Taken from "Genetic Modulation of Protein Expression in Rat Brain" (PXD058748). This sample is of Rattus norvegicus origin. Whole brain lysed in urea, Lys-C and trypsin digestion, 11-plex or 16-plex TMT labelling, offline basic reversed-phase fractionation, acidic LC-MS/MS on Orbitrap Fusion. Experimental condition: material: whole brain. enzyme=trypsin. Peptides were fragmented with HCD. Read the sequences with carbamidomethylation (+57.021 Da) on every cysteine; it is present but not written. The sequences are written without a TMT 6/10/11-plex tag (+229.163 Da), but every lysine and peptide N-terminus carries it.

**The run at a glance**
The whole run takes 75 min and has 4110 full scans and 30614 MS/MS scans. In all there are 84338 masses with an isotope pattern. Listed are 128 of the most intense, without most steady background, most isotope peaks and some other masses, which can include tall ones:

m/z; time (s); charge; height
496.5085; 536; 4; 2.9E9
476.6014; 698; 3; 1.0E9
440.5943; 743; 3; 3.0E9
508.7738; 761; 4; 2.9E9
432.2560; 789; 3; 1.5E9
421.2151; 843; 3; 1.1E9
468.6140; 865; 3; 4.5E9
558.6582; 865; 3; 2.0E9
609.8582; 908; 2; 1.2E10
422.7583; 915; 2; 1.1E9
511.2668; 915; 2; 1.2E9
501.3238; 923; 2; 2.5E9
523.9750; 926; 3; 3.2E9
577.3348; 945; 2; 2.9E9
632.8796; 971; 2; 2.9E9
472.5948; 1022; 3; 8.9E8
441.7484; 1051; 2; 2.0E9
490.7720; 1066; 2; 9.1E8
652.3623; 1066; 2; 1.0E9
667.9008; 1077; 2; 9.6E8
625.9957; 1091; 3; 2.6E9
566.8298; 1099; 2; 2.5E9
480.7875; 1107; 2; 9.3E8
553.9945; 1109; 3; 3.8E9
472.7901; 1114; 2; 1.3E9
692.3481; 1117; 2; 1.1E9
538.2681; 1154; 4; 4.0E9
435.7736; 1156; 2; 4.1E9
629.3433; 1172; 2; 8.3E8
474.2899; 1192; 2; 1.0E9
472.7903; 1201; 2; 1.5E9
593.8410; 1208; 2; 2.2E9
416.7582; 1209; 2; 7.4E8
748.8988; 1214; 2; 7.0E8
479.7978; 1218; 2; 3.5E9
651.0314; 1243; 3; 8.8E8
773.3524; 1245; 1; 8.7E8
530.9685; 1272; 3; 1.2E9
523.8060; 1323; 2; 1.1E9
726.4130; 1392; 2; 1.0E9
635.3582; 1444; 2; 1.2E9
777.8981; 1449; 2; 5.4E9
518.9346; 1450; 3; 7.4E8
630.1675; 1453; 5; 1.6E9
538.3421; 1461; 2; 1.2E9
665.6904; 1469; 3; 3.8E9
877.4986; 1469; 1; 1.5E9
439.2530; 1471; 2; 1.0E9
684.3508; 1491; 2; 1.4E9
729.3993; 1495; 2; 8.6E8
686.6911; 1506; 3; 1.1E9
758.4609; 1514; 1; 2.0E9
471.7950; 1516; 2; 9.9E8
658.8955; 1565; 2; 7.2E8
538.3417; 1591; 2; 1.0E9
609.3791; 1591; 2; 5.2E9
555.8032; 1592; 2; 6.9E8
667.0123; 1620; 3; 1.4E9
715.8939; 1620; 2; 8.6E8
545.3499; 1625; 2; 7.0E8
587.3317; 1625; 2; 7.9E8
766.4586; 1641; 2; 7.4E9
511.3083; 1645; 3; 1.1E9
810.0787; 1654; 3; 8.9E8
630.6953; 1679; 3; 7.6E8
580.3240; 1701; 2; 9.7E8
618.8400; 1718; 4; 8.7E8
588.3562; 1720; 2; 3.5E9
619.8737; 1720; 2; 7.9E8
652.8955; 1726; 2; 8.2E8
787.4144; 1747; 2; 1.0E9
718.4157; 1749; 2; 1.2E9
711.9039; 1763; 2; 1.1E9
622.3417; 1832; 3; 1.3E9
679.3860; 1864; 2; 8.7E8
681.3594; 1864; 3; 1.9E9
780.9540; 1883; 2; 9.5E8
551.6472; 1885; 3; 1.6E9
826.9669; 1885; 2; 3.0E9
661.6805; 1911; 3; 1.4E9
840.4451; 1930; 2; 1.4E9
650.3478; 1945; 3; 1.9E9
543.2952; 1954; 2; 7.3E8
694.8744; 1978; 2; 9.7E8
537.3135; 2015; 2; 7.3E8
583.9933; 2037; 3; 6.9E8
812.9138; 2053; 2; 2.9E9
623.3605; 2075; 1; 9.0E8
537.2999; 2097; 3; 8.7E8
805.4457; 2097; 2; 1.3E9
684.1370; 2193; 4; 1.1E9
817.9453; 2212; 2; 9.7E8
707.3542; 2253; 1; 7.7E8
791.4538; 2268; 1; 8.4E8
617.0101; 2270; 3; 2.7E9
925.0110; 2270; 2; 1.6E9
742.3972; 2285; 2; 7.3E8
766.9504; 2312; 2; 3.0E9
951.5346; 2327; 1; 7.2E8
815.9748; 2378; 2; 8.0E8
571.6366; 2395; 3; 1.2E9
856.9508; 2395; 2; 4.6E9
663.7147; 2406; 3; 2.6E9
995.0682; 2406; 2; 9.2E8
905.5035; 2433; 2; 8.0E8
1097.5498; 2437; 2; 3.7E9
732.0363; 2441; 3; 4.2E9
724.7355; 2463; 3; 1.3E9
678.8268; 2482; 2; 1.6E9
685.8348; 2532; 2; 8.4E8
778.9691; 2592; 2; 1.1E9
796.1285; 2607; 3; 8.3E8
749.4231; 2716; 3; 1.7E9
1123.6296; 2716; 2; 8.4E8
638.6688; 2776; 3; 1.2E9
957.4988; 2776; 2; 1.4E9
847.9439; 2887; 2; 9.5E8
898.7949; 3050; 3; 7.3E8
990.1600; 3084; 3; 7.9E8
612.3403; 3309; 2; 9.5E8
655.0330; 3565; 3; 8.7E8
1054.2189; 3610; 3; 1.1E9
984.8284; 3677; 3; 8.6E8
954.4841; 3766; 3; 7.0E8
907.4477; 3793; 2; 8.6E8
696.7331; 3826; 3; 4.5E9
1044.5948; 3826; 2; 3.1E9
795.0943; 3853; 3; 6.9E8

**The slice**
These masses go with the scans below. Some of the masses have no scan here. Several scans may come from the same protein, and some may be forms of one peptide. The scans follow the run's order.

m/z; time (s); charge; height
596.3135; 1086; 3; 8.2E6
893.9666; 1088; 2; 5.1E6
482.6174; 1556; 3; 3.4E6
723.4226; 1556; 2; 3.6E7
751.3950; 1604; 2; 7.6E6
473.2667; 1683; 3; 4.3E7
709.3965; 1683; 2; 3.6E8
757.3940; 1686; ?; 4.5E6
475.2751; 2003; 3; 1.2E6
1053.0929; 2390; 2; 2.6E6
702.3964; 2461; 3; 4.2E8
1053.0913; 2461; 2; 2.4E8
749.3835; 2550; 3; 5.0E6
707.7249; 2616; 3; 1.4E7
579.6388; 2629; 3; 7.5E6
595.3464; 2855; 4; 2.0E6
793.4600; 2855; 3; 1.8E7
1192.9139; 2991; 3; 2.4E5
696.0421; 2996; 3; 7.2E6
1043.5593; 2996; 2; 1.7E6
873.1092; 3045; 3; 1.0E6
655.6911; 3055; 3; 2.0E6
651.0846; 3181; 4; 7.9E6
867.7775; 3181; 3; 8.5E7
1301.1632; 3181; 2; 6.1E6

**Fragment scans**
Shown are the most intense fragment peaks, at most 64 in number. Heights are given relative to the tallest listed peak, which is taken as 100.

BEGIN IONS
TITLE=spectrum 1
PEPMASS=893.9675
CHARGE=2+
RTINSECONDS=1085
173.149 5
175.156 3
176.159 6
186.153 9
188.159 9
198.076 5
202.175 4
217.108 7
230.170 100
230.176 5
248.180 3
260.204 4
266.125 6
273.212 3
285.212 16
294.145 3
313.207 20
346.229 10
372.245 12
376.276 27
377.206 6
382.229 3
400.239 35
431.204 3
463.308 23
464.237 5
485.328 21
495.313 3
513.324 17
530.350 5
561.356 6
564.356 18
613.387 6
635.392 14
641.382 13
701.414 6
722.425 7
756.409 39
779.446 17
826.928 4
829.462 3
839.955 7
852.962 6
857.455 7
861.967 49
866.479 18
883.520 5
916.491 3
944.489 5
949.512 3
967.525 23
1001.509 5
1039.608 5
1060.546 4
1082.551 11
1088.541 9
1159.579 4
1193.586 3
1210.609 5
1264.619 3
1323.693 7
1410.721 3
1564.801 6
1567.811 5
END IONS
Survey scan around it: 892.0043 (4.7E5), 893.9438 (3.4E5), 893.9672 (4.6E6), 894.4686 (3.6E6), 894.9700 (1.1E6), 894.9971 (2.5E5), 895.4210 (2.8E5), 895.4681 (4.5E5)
Sequence: M[Oxidation]SLQDTSGSATSK
Conf.: confident
Protein: Microtubule-associated protein 2 (Map2, P15146)
What each peak is:
- 230.170: intact tag
- 376.276: y1
- 377.206: b1
- 400.239: b2-CH4SO
- 463.308: y2
- 464.237: b2
- 513.324: b3-CH4SO
- 564.356: y3
- 635.392: y4
- 641.382: b4-CH4SO
- 722.425: y5
- 756.409: b5-CH4SO
- 779.446: y6
- 857.455: b6-CH4SO
- 861.967: parent-CH4SO^2+
- 866.479: y7
- 944.489: b7-CH4SO
- 949.512: y8-H2O
- 967.525: y8
- 1001.509: b8-CH4SO
- 1082.551: y9
- 1088.541: b9-CH4SO
- 1159.579: b10-CH4SO
- 1193.586: y10-NH3
- 1210.609: y10
- 1323.693: y11
- 1410.721: y12

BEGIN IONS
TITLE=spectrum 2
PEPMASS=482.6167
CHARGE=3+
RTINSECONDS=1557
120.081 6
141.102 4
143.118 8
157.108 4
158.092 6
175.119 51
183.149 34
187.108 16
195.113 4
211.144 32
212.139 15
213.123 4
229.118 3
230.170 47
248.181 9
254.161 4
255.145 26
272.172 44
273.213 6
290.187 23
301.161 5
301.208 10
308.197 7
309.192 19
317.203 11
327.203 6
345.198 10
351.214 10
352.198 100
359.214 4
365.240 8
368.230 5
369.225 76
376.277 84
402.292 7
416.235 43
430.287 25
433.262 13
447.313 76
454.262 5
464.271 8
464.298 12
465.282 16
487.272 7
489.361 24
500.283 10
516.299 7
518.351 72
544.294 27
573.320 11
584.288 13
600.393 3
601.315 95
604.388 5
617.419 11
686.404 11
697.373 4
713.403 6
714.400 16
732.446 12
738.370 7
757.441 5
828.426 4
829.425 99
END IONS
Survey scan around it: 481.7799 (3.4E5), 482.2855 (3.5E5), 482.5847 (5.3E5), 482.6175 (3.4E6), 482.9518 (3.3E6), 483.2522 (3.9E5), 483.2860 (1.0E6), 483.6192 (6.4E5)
Sequence: ADQGLDVAAK
Conf.: confident
Protein: Microtubule-associated protein 2 (Map2, P15146)
What each peak is:
- 229.118: int LD
- 230.170: intact tag
- 273.213: a1
- 301.208: b1
- 376.277: y1
- 416.235: b2
- 430.287: y2-NH3
- 447.313: y2
- 516.299: a3
- 518.351: y3
- 544.294: b3
- 573.320: y9^2+
- 584.288: b4-NH3
- 600.393: y4-NH3
- 601.315: b4
- 617.419: y4
- 686.404: a5
- 697.373: b5-NH3
- 714.400: b5
- 732.446: y5
- 829.425: b6

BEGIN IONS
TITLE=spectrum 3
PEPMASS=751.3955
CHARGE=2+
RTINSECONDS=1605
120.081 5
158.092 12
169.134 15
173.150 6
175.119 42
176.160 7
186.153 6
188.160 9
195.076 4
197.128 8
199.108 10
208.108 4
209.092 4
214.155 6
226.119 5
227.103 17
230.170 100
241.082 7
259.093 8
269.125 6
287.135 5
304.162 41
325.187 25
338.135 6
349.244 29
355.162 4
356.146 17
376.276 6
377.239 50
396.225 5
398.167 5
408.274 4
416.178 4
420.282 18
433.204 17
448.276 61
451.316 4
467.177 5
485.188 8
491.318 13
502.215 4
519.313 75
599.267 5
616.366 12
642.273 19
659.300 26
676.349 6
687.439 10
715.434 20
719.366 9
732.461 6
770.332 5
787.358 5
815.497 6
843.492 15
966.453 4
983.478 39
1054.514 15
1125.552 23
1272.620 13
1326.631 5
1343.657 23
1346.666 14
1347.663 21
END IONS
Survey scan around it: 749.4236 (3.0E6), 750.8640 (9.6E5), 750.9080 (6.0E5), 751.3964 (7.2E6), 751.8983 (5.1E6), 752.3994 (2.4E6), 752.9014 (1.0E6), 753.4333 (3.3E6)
Sequence: FAAPVQPEEER
Conf.: confident
Protein: Microtubule-associated protein 2 (Map2, P15146)
What each peak is:
- 120.081: F immonium
- 158.092: y1-NH3
- 169.134: int PV-CO
- 175.119: y1
- 197.128: int PV
- 199.108: int PE-CO
- 209.092: int PE-H2O
- 226.119: int QP
- 227.103: int PE
- 230.170: intact tag
- 241.082: int EE-H2O
- 259.093: int EE
- 287.135: y2-NH3
- 304.162: y2
- 325.187: int PVQ
- 338.135: int PEE-H2O
- 349.244: a1
- 355.162: int QPE
- 356.146: int PEE
- 377.239: b1
- 396.225: int APVQ
- 416.178: y3-NH3
- 420.282: a2
- 433.204: y3
- 448.276: b2
- 485.188: int PEEE
- 491.318: a3
- 519.313: b3
- 616.366: b4
- 642.273: y5-NH3
- 659.300: y5
- 687.439: a5
- 715.434: b5
- 770.332: y6-NH3
- 787.358: y6
- 815.497: a6
- 843.492: b6
- 966.453: y8-NH3
- 983.478: y8
- 1054.514: y9
- 1125.552: y10

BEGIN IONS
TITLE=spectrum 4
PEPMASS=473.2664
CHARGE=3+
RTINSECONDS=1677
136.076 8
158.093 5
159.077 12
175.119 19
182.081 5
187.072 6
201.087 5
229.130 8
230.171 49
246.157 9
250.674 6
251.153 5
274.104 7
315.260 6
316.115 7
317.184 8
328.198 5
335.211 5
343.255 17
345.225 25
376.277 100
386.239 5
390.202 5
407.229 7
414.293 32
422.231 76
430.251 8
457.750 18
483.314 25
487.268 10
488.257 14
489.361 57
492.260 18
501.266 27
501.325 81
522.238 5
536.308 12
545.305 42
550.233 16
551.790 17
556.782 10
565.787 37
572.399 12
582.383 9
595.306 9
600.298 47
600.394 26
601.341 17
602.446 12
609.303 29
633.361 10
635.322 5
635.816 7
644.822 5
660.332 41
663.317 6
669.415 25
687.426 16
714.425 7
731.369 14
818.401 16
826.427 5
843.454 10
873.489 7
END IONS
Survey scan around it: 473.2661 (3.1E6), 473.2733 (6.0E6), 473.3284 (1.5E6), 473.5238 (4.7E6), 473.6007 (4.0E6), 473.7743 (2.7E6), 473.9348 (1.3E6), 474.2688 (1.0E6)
Sequence: LASVSADAEVAR
Conf.: confident
Protein: Microtubule-associated protein 2 (Map2, P15146)
What each peak is:
- 158.093: y1-NH3
- 175.119: y1
- 229.130: y2-NH3
- 230.171: intact tag
- 246.157: y2
- 274.104: int SAD
- 315.260: a1
- 316.115: int DAE
- 328.198: y3-NH3
- 343.255: b1
- 345.225: y3
- 414.293: b2
- 483.314: b3-H2O
- 501.325: b3
- 545.305: y5
- 572.399: a4
- 582.383: b4-H2O
- 600.394: b4
- 660.332: y6
- 669.415: b5-H2O
- 687.426: b5
- 731.369: y7
- 818.401: y8
- 873.489: b7

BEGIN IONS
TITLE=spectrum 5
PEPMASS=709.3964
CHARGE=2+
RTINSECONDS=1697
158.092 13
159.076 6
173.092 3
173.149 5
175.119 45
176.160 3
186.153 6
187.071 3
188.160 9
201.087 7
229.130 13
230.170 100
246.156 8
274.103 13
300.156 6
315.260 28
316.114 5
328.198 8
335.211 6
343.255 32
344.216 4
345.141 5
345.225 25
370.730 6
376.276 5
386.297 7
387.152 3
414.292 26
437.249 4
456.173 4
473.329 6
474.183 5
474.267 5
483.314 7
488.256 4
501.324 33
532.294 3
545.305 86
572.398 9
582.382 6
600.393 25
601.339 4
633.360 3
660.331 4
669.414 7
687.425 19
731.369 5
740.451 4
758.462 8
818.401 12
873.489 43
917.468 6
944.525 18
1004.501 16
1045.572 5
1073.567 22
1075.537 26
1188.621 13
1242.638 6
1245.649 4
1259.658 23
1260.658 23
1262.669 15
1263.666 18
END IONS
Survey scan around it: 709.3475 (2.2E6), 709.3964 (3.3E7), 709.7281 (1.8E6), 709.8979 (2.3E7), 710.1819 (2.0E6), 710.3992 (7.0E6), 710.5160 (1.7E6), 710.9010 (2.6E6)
The same neutral mass as scan 4, in a different charge state and at about the same time. Recurring here: that scan's b7, y1, y2, y3, y5, y6, y7 and y8.
Sequence: LASVSADAEVAR
Conf.: confident
Protein: Microtubule-associated protein 2 (Map2, P15146)
What each peak is:
- 158.092: y1-NH3
- 159.076: int AS
- 173.092: int AE-CO
- 175.119: y1
- 187.071: int AD
- 201.087: int AE
- 229.130: y2-NH3
- 230.170: intact tag
- 246.156: y2
- 274.103: int SAD
- 300.156: int AEV
- 315.260: a1
- 316.114: int DAE
- 328.198: y3-NH3
- 343.255: b1
- 345.141: int SADA
- 345.225: y3
- 386.297: a2
- 387.152: int ADAE
- 414.292: b2
- 473.329: a3
- 474.267: y4
- 483.314: b3-H2O
- 501.324: b3
- 545.305: y5
- 572.398: a4
- 582.382: b4-H2O
- 600.393: b4
- 660.331: y6
- 669.414: b5-H2O
- 687.425: b5
- 731.369: y7
- 740.451: b6-H2O
- 758.462: b6
- 818.401: y8
- 873.489: b7
- 917.468: y9
- 944.525: b8
- 1004.501: y10
- 1045.572: a9
- 1073.567: b9
- 1075.537: y11

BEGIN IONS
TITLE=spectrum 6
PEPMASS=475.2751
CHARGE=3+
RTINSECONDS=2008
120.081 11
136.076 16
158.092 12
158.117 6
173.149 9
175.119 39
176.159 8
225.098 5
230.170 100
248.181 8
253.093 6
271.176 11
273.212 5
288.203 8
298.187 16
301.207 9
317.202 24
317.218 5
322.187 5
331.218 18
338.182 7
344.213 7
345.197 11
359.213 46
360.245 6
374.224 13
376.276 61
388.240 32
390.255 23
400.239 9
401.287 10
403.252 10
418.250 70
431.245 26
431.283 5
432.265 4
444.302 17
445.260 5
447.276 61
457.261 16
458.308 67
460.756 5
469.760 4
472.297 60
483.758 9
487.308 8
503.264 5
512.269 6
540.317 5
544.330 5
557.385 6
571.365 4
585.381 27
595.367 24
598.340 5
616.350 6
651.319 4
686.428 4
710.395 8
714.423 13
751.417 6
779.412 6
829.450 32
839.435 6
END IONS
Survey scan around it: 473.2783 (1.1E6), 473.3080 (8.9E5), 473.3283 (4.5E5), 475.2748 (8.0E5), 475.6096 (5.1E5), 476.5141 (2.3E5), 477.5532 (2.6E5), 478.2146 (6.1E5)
Sequence: ELLEDHGLLR
Conf.: confident
Protein: Probable ATP-dependent RNA helicase DHX34 (Dhx34, A6J8A0)
What each peak is:
- 158.092: y1-NH3
- 175.119: y1
- 225.098: int DH-CO
- 230.170: intact tag
- 253.093: int DH
- 271.176: y2-NH3
- 288.203: y2
- 298.187: y5^2+
- 331.218: a1
- 359.213: b1
- 401.287: y3
- 444.302: a2
- 458.308: y4
- 472.297: b2
- 483.758: b6^2+
- 503.264: b7-H2O^2+
- 512.269: b7^2+
- 557.385: a3
- 585.381: b3
- 595.367: y5
- 616.350: b9-H2O^2+
- 686.428: a4
- 710.395: y6
- 714.423: b4
- 829.450: b5
- 839.435: y7

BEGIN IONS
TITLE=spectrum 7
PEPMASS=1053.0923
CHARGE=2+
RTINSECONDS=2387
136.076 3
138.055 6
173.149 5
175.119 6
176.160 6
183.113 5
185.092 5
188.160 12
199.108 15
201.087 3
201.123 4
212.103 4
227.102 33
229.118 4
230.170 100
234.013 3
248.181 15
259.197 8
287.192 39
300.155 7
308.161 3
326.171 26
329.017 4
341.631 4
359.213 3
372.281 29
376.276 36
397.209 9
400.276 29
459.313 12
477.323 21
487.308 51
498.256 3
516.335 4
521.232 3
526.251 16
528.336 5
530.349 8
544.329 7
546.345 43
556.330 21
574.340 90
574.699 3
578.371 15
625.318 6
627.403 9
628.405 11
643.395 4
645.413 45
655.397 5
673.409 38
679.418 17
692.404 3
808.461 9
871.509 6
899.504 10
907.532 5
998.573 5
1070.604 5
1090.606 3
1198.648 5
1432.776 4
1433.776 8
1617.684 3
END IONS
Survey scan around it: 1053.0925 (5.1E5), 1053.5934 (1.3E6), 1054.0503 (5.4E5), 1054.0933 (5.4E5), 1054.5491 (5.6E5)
Sequence: GLSSVPEVAEVETTTK
Conf.: confident
Protein: Microtubule-associated protein 2 (Map2, P15146)
What each peak is:
- 183.113: int LS-H2O
- 199.108: int PE-CO
- 201.087: int AE
- 201.123: int LS
- 227.102: int PE
- 229.118: int EV
- 230.170: intact tag
- 259.197: a1
- 287.192: b1
- 300.155: int EVA
- 308.161: int VPE-H2O
- 326.171: int VPE
- 372.281: a2
- 376.276: y1
- 397.209: int PEVA
- 400.276: b2
- 459.313: a3
- 477.323: y2
- 487.308: b3
- 526.251: int PEVAE
- 546.345: a4
- 556.330: b4-H2O
- 574.340: b4
- 578.371: y3
- 625.318: int PEVAEV
- 645.413: a5
- 655.397: b5-H2O
- 673.409: b5
- 679.418: y4
- 808.461: y5
- 871.509: a7
- 899.504: b7
- 907.532: y6
- 998.573: b8
- 1198.648: b10
- 1432.776: y11

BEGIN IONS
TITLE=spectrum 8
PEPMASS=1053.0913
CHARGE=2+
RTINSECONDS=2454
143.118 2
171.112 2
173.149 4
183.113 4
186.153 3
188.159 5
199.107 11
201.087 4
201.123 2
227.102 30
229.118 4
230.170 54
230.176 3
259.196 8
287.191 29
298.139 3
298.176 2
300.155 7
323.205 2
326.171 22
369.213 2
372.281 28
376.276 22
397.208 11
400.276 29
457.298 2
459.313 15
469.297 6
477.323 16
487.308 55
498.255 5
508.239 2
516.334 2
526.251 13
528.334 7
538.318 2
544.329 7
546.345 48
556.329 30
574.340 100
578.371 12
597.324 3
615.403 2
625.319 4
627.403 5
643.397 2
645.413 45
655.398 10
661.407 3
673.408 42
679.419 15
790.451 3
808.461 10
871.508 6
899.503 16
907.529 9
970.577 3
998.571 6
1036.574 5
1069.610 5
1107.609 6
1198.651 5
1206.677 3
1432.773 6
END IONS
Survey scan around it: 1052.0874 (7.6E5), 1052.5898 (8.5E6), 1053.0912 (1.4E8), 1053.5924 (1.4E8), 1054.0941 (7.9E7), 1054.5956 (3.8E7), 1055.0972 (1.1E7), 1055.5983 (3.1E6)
Same precursor as scan 7. The peaks in common include that scan's b10, y1, y2, y3, y4, y5, y6 and y11.
Sequence: GLSSVPEVAEVETTTK
Conf.: confident
Protein: Microtubule-associated protein 2 (Map2, P15146)
What each peak is:
- 143.118: int VA-CO
- 171.112: int VA
- 183.113: int LS-H2O
- 199.107: int PE-CO
- 201.087: int AE
- 201.123: int LS
- 227.102: int PE
- 229.118: int EV
- 230.170: intact tag
- 259.196: a1
- 287.191: b1
- 300.155: int EVA
- 326.171: int VPE
- 372.281: a2
- 376.276: y1
- 397.208: int PEVA
- 400.276: b2
- 459.313: a3
- 469.297: b3-H2O
- 477.323: y2
- 487.308: b3
- 526.251: int PEVAE
- 546.345: a4
- 556.329: b4-H2O
- 574.340: b4
- 578.371: y3
- 625.319: int PEVAEV
- 645.413: a5
- 655.398: b5-H2O
- 661.407: y4-H2O
- 673.408: b5
- 679.419: y4
- 790.451: y5-H2O
- 808.461: y5
- 871.508: a7
- 899.503: b7
- 907.529: y6
- 970.577: a8
- 998.571: b8
- 1036.574: y7
- 1069.610: b9
- 1107.609: y8
- 1198.651: b10
- 1206.677: y9
- 1432.773: y11

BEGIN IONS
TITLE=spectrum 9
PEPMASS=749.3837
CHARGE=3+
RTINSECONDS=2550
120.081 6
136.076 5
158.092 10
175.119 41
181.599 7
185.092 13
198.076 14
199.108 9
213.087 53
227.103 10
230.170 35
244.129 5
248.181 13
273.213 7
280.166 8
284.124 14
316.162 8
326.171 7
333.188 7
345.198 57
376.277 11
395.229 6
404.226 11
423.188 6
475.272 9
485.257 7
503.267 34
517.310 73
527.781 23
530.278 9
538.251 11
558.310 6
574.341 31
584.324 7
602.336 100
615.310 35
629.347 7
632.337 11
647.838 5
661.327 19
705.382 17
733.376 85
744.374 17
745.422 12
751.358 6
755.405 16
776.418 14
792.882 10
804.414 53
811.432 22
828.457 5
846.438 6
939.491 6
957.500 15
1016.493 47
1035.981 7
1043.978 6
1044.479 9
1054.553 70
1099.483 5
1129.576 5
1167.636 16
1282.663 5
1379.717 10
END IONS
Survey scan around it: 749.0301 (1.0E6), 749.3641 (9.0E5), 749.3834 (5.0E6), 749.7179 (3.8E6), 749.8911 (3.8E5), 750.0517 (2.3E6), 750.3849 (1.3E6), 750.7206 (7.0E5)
Sequence: NGTVM[Oxidation]APDLPEMLDLAGTR
Conf.: possible
Runners-up: NGTVMAPDLPEM[Oxidation]LDLAGTR, unlikely
Protein: Microtubule-associated protein 2 (Map2, P15146)
What each peak is (best match):
- 158.092: y1-NH3
- 175.119: y1
- 230.170: intact tag
- 316.162: y3-NH3
- 333.188: y3
- 404.226: y4
- 485.257: b3-NH3
- 517.310: y5
- 584.324: b4-NH3
- 615.310: y6-NH3
- 632.337: y6
- 745.422: y7

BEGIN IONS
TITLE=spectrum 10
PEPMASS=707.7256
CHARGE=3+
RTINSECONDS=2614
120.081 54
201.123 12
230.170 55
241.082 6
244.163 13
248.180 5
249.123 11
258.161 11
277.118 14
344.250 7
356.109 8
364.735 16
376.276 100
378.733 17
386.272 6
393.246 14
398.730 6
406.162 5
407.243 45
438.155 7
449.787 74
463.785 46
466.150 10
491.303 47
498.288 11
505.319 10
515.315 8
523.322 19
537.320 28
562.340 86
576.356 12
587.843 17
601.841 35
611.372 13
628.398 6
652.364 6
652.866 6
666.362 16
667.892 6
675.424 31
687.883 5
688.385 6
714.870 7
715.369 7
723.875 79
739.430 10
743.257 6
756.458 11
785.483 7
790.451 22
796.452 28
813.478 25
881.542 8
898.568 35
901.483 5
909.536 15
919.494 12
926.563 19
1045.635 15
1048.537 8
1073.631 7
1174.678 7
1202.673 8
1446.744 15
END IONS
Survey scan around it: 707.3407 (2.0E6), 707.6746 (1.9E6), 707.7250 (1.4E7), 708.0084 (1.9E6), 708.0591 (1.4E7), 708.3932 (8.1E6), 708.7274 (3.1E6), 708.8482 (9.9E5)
Sequence: REIQGLFEEDIADK
Conf.: confident
Protein: Microtubule-associated protein 2 (Map2, P15146)
What each peak is:
- 120.081: F immonium
- 230.170: intact tag
- 249.123: int FE-CO
- 258.161: b2^2+
- 277.118: int FE
- 376.276: y1
- 378.733: b4^2+
- 386.272: b1
- 398.730: b5-NH3^2+
- 406.162: int FEE
- 407.243: b5^2+
- 463.785: b6^2+
- 491.303: y2
- 498.288: b2-NH3
- 515.315: b2
- 537.320: b7^2+
- 562.340: y3
- 601.841: b8^2+
- 611.372: b3-NH3
- 628.398: b3
- 666.362: b9^2+
- 675.424: y4
- 714.870: b10-H2O^2+
- 715.369: b10-NH3^2+
- 723.875: b10^2+
- 739.430: b4-NH3
- 756.458: b4
- 785.483: a5
- 790.451: y5
- 796.452: b5-NH3
- 813.478: b5
- 898.568: a6
- 901.483: y6-H2O
- 909.536: b6-NH3
- 919.494: y6
- 926.563: b6
- 1045.635: a7
- 1048.537: y7
- 1073.631: b7
- 1174.678: a8
- 1202.673: b8
- 1446.744: b10

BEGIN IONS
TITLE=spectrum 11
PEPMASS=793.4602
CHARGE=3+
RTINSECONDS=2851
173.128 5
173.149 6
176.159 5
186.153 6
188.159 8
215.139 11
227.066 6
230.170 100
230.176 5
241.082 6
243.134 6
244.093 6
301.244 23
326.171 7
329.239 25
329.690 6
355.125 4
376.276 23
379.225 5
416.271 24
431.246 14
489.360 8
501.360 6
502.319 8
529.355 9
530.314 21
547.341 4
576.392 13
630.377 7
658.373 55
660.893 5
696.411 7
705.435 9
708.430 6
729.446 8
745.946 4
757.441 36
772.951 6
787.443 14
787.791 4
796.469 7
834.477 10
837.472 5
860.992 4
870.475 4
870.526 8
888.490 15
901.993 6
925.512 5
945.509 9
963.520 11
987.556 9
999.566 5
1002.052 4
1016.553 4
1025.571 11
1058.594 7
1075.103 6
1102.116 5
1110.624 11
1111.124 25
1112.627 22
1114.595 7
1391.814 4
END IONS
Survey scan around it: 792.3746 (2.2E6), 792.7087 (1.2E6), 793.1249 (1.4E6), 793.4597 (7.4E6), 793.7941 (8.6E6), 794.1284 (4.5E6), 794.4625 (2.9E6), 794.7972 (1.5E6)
Sequence: VSIEETVAKEEESLK
Conf.: confident
Protein: Microtubule-associated protein 2 (Map2, P15146)
What each peak is:
- 215.139: int IE-CO
- 230.170: intact tag
- 243.134: int IE
- 301.244: a1
- 329.239: b1
- 376.276: y1
- 416.271: b2
- 489.360: y2
- 501.360: a3
- 529.355: b3
- 576.392: y3
- 660.893: y7^2+
- 696.411: y8^2+
- 705.435: y4
- 708.430: b9^2+
- 745.946: y9^2+
- 772.951: b10^2+
- 787.443: b5
- 787.791: parent-NH3^3+
- 796.469: y10^2+
- 834.477: y5
- 837.472: b11^2+
- 860.992: y11^2+
- 870.475: b6-H2O
- 888.490: b6
- 901.993: b12^2+
- 925.512: y12^2+
- 945.509: b13^2+
- 963.520: y6
- 987.556: b7
- 1002.052: b14^2+
- 1025.571: y14^2+
- 1058.594: b8
- 1391.814: y8

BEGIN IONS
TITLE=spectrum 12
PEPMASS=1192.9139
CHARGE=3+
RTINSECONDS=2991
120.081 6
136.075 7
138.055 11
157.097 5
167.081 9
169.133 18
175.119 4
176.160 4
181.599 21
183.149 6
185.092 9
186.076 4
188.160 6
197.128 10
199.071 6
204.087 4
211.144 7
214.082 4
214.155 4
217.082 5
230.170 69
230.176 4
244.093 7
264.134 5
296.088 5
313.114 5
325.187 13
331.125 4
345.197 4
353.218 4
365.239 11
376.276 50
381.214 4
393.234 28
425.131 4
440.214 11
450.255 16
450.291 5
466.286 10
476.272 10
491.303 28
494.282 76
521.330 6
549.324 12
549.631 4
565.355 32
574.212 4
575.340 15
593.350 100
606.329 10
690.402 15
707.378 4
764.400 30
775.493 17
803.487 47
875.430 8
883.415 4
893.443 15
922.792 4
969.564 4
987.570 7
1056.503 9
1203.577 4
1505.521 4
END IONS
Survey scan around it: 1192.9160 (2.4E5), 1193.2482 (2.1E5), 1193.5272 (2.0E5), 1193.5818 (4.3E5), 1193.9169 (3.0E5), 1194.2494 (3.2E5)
Sequence: YTVPLPSPVQDSENLSGESGSFYEGTDDK
Conf.: confident
Protein: Microtubule-associated protein 2 (Map2, P15146)
What each peak is:
- 120.081: F immonium
- 136.075: Y immonium
- 157.097: int PS-CO
- 167.081: int PS-H2O
- 169.133: int VP-CO
- 183.149: int PL-CO
- 185.092: int PS
- 197.128: int VP
- 199.071: int SE-H2O
- 211.144: int PL
- 217.082: int SE
- 230.170: intact tag
- 244.093: int QD
- 313.114: int QDS-H2O
- 325.187: int PVQ
- 331.125: int QDS
- 365.239: a1
- 376.276: y1
- 381.214: int PSPV
- 393.234: b1
- 440.214: int PVQD
- 466.286: a2
- 476.272: b2-H2O
- 491.303: y2
- 494.282: b2
- 565.355: a3
- 575.340: b3-H2O
- 593.350: b3
- 606.329: y3
- 690.402: b4
- 707.378: y4
- 764.400: y5
- 775.493: a5
- 803.487: b5
- 875.430: y6-H2O
- 893.443: y6
- 969.564: b7-H2O
- 987.570: b7
- 1056.503: y7
- 1203.577: y8

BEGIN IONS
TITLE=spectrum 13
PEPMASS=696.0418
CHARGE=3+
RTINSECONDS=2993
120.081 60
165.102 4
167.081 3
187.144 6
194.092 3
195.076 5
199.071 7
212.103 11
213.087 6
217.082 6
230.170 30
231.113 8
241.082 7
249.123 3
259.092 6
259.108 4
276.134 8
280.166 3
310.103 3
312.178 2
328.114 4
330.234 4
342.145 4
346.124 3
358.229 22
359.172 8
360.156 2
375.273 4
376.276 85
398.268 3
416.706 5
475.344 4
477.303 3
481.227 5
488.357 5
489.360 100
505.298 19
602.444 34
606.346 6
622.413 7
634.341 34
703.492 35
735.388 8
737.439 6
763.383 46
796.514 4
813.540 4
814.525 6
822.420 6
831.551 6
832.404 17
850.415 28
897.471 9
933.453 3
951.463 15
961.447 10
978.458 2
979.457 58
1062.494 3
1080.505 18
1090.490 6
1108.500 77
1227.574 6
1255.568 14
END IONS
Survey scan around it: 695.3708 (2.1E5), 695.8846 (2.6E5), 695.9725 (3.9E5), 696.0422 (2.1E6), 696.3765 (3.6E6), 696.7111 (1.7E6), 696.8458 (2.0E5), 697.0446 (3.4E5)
Sequence: QFEESEEFQTLLK
Conf.: confident
Protein: BMP/retinoic acid-inducible neural-specific protein 2 (Brinp2, Q8K1M8)
What each peak is:
- 120.081: F immonium
- 199.071: int ES-H2O
- 217.082: int ES
- 230.170: intact tag
- 241.082: int EE-H2O
- 259.092: int EE
- 276.134: int FQ
- 328.114: int EES-H2O
- 330.234: a1
- 346.124: int EES
- 358.229: b1
- 376.276: y1
- 477.303: a2
- 489.360: y2
- 505.298: b2
- 602.444: y3
- 606.346: a3
- 634.341: b3
- 703.492: y4
- 735.388: a4
- 763.383: b4
- 813.540: y5-H2O
- 814.525: y5-NH3
- 822.420: a5
- 831.551: y5
- 832.404: b5-H2O
- 850.415: b5
- 951.463: a6
- 961.447: b6-H2O
- 979.457: b6
- 1080.505: a7
- 1090.490: b7-H2O
- 1108.500: b7
- 1227.574: a8
- 1255.568: b8

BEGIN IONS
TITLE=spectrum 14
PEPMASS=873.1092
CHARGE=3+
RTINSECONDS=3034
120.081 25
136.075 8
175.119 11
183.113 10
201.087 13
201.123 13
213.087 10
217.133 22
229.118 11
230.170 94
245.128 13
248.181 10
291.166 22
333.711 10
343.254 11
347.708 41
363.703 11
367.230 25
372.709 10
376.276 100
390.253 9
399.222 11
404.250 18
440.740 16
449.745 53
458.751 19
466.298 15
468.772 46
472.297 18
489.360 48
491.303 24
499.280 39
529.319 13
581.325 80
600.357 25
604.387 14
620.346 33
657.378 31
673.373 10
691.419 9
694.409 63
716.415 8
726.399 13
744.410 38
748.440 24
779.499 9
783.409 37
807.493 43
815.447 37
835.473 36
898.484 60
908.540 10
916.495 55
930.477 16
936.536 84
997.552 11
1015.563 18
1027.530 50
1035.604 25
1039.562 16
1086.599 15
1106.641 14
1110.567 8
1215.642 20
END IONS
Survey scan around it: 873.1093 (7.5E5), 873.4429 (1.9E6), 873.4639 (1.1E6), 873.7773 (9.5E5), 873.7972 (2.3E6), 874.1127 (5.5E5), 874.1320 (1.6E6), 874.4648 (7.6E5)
Sequence: LEGAGSATVAEVEM[Oxidation]PFYEDK
Conf.: confident
Protein: Microtubule-associated protein 2 (Map2, P15146)
What each peak is:
- 120.081: F immonium
- 136.075: Y immonium
- 230.170: intact tag
- 343.254: b1
- 376.276: y1
- 399.222: int VAEV
- 472.297: b2
- 491.303: y2
- 529.319: b3
- 600.357: b4
- 620.346: y3
- 657.378: b5
- 716.415: a6
- 726.399: b6-H2O
- 744.410: b6
- 783.409: y4
- 815.447: b7
- 898.484: b8-H2O
- 916.495: b8
- 930.477: y5
- 997.552: b9-H2O
- 1015.563: b9
- 1027.530: y6
- 1086.599: b10
- 1110.567: y7-CH4SO
- 1215.642: b11
Probably co-isolated: HVDLLEVAQETDGFSGSDLK/3 at m/z 873.46, with b2 466.298, y2 489.360, b3 581.325, y3 604.387, y4 691.419, b4 694.409, y5 748.440, b5 807.493, y6 835.473, b6 936.536, b7 1035.604, y8 1039.562, b8 1106.641

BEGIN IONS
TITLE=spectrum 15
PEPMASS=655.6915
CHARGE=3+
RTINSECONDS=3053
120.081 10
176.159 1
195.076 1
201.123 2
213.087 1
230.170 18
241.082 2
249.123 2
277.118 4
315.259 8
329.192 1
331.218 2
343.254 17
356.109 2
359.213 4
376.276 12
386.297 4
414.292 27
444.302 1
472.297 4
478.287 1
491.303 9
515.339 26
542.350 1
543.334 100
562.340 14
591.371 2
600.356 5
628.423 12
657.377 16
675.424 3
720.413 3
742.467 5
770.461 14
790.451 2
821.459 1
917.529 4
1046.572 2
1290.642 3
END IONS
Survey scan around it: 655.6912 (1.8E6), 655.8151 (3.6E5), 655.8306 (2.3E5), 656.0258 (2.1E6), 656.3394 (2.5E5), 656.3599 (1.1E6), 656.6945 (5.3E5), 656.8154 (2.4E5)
Relative to scan 10, this peptide measures about 156.10 Da lighter. The peaks in common include that scan's y1, y2, y3, y4 and y5. Moved by the same mass: that scan's b2 to 359.213 (b1 here), b3 to 472.297 (b2 here), b4 to 600.356 (b3 here), b5 to 657.377 (b4 here), b6 to 770.461 (b5 here).
Sequence: EIQGLFEEDIADK
Conf.: confident
Protein: Microtubule-associated protein 2 (Map2, P15146)
What each peak is:
- 120.081: F immonium
- 230.170: intact tag
- 331.218: a1
- 359.213: b1
- 376.276: y1
- 444.302: a2
- 472.297: b2
- 491.303: y2
- 562.340: y3
- 600.356: b3
- 657.377: b4
- 675.424: y4
- 742.467: a5
- 770.461: b5
- 790.451: y5
- 917.529: b6
- 1046.572: b7
- 1290.642: b9

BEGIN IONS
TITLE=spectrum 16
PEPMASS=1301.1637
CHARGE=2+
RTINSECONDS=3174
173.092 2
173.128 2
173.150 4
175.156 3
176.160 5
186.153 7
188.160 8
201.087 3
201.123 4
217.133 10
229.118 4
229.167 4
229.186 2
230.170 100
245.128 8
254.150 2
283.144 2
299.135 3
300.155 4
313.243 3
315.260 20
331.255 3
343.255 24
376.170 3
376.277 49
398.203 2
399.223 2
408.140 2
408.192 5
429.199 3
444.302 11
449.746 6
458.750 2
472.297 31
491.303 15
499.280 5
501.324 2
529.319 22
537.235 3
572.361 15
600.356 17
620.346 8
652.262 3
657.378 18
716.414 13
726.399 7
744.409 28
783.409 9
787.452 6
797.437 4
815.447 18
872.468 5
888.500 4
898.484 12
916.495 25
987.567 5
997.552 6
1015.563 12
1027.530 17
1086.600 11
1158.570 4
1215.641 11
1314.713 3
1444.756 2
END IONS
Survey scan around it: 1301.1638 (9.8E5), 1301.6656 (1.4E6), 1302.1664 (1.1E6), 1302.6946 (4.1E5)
Compared with scan 14, this peptide measures about 15.99 Da lighter. The peaks in common include scan 14's b9, b10, b11, y1, y2, y3, y4 and y6.
Sequence: LEGAGSATVAEVEMPFYEDK
Conf.: confident
Protein: Microtubule-associated protein 2 (Map2, P15146)
What each peak is:
- 173.092: int AT
- 173.128: int TV-CO
- 201.087: int AE
- 201.123: int TV
- 217.133: int PF-CO
- 229.118: int EV
- 230.170: intact tag
- 245.128: int PF
- 300.155: int VAE
- 315.260: a1
- 343.255: b1
- 376.170: int MPF
- 376.277: y1
- 399.223: int VAEV
- 408.140: int YED
- 408.192: int PFY
- 429.199: int AEVE
- 444.302: a2
- 472.297: b2
- 491.303: y2
- 501.324: a3
- 529.319: b3
- 537.235: int PFYE
- 572.361: a4
- 600.356: b4
- 620.346: y3
- 652.262: int PFYED
- 657.378: b5
- 716.414: a6
- 726.399: b6-H2O
- 744.409: b6
- 783.409: y4
- 787.452: a7
- 797.437: b7-H2O
- 815.447: b7
- 888.500: a8
- 898.484: b8-H2O
- 916.495: b8
- 987.567: a9
- 997.552: b9-H2O
- 1015.563: b9
- 1027.530: y6
- 1086.600: b10
- 1158.570: y7
- 1215.641: b11
- 1314.713: b12

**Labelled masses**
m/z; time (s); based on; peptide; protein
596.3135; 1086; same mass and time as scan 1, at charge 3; M[Oxidation]SLQDTSGSATSK; Map2
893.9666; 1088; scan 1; M[Oxidation]SLQDTSGSATSK; Map2
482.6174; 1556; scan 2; ADQGLDVAAK; Map2
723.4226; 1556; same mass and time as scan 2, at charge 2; ADQGLDVAAK; Map2
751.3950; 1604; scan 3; FAAPVQPEEER; Map2
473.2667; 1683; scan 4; LASVSADAEVAR; Map2
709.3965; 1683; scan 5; LASVSADAEVAR; Map2
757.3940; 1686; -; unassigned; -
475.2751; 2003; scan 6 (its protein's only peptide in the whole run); ELLEDHGLLR; Dhx34 (rests on one peptide)
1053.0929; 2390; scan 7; GLSSVPEVAEVETTTK; Map2
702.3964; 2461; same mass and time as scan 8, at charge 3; GLSSVPEVAEVETTTK; Map2
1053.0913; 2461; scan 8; GLSSVPEVAEVETTTK; Map2
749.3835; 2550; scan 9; NGTVM[Oxidation]APDLPEMLDLAGTR (site uncertain); Map2
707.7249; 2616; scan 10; REIQGLFEEDIADK; Map2
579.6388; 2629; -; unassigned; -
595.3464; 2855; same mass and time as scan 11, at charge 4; VSIEETVAKEEESLK; Map2
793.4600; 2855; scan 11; VSIEETVAKEEESLK; Map2
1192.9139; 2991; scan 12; YTVPLPSPVQDSENLSGESGSFYEGTDDK; Map2
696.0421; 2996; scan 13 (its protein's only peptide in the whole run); QFEESEEFQTLLK; Brinp2 (rests on one peptide)
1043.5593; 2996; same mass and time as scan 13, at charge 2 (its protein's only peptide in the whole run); QFEESEEFQTLLK; Brinp2 (rests on one peptide)
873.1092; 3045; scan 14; LEGAGSATVAEVEM[Oxidation]PFYEDK; Map2
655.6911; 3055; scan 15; EIQGLFEEDIADK; Map2
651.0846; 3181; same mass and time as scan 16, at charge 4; LEGAGSATVAEVEMPFYEDK; Map2
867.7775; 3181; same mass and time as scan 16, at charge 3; LEGAGSATVAEVEMPFYEDK; Map2
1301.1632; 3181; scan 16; LEGAGSATVAEVEMPFYEDK; Map2

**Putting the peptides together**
- Scans 1, 2, 3, 4, 5, 7, 8, 9, 10, 11, 12, 14, 15 and 16: 11 peptides of Microtubule-associated protein 2 (Map2, P15146). These scans cover residues 352-364, 448-462, 531-544, 547-566, 802-820, 823-834, 878-906, 1021-1046 and 1318-1328 of its 1861 residues.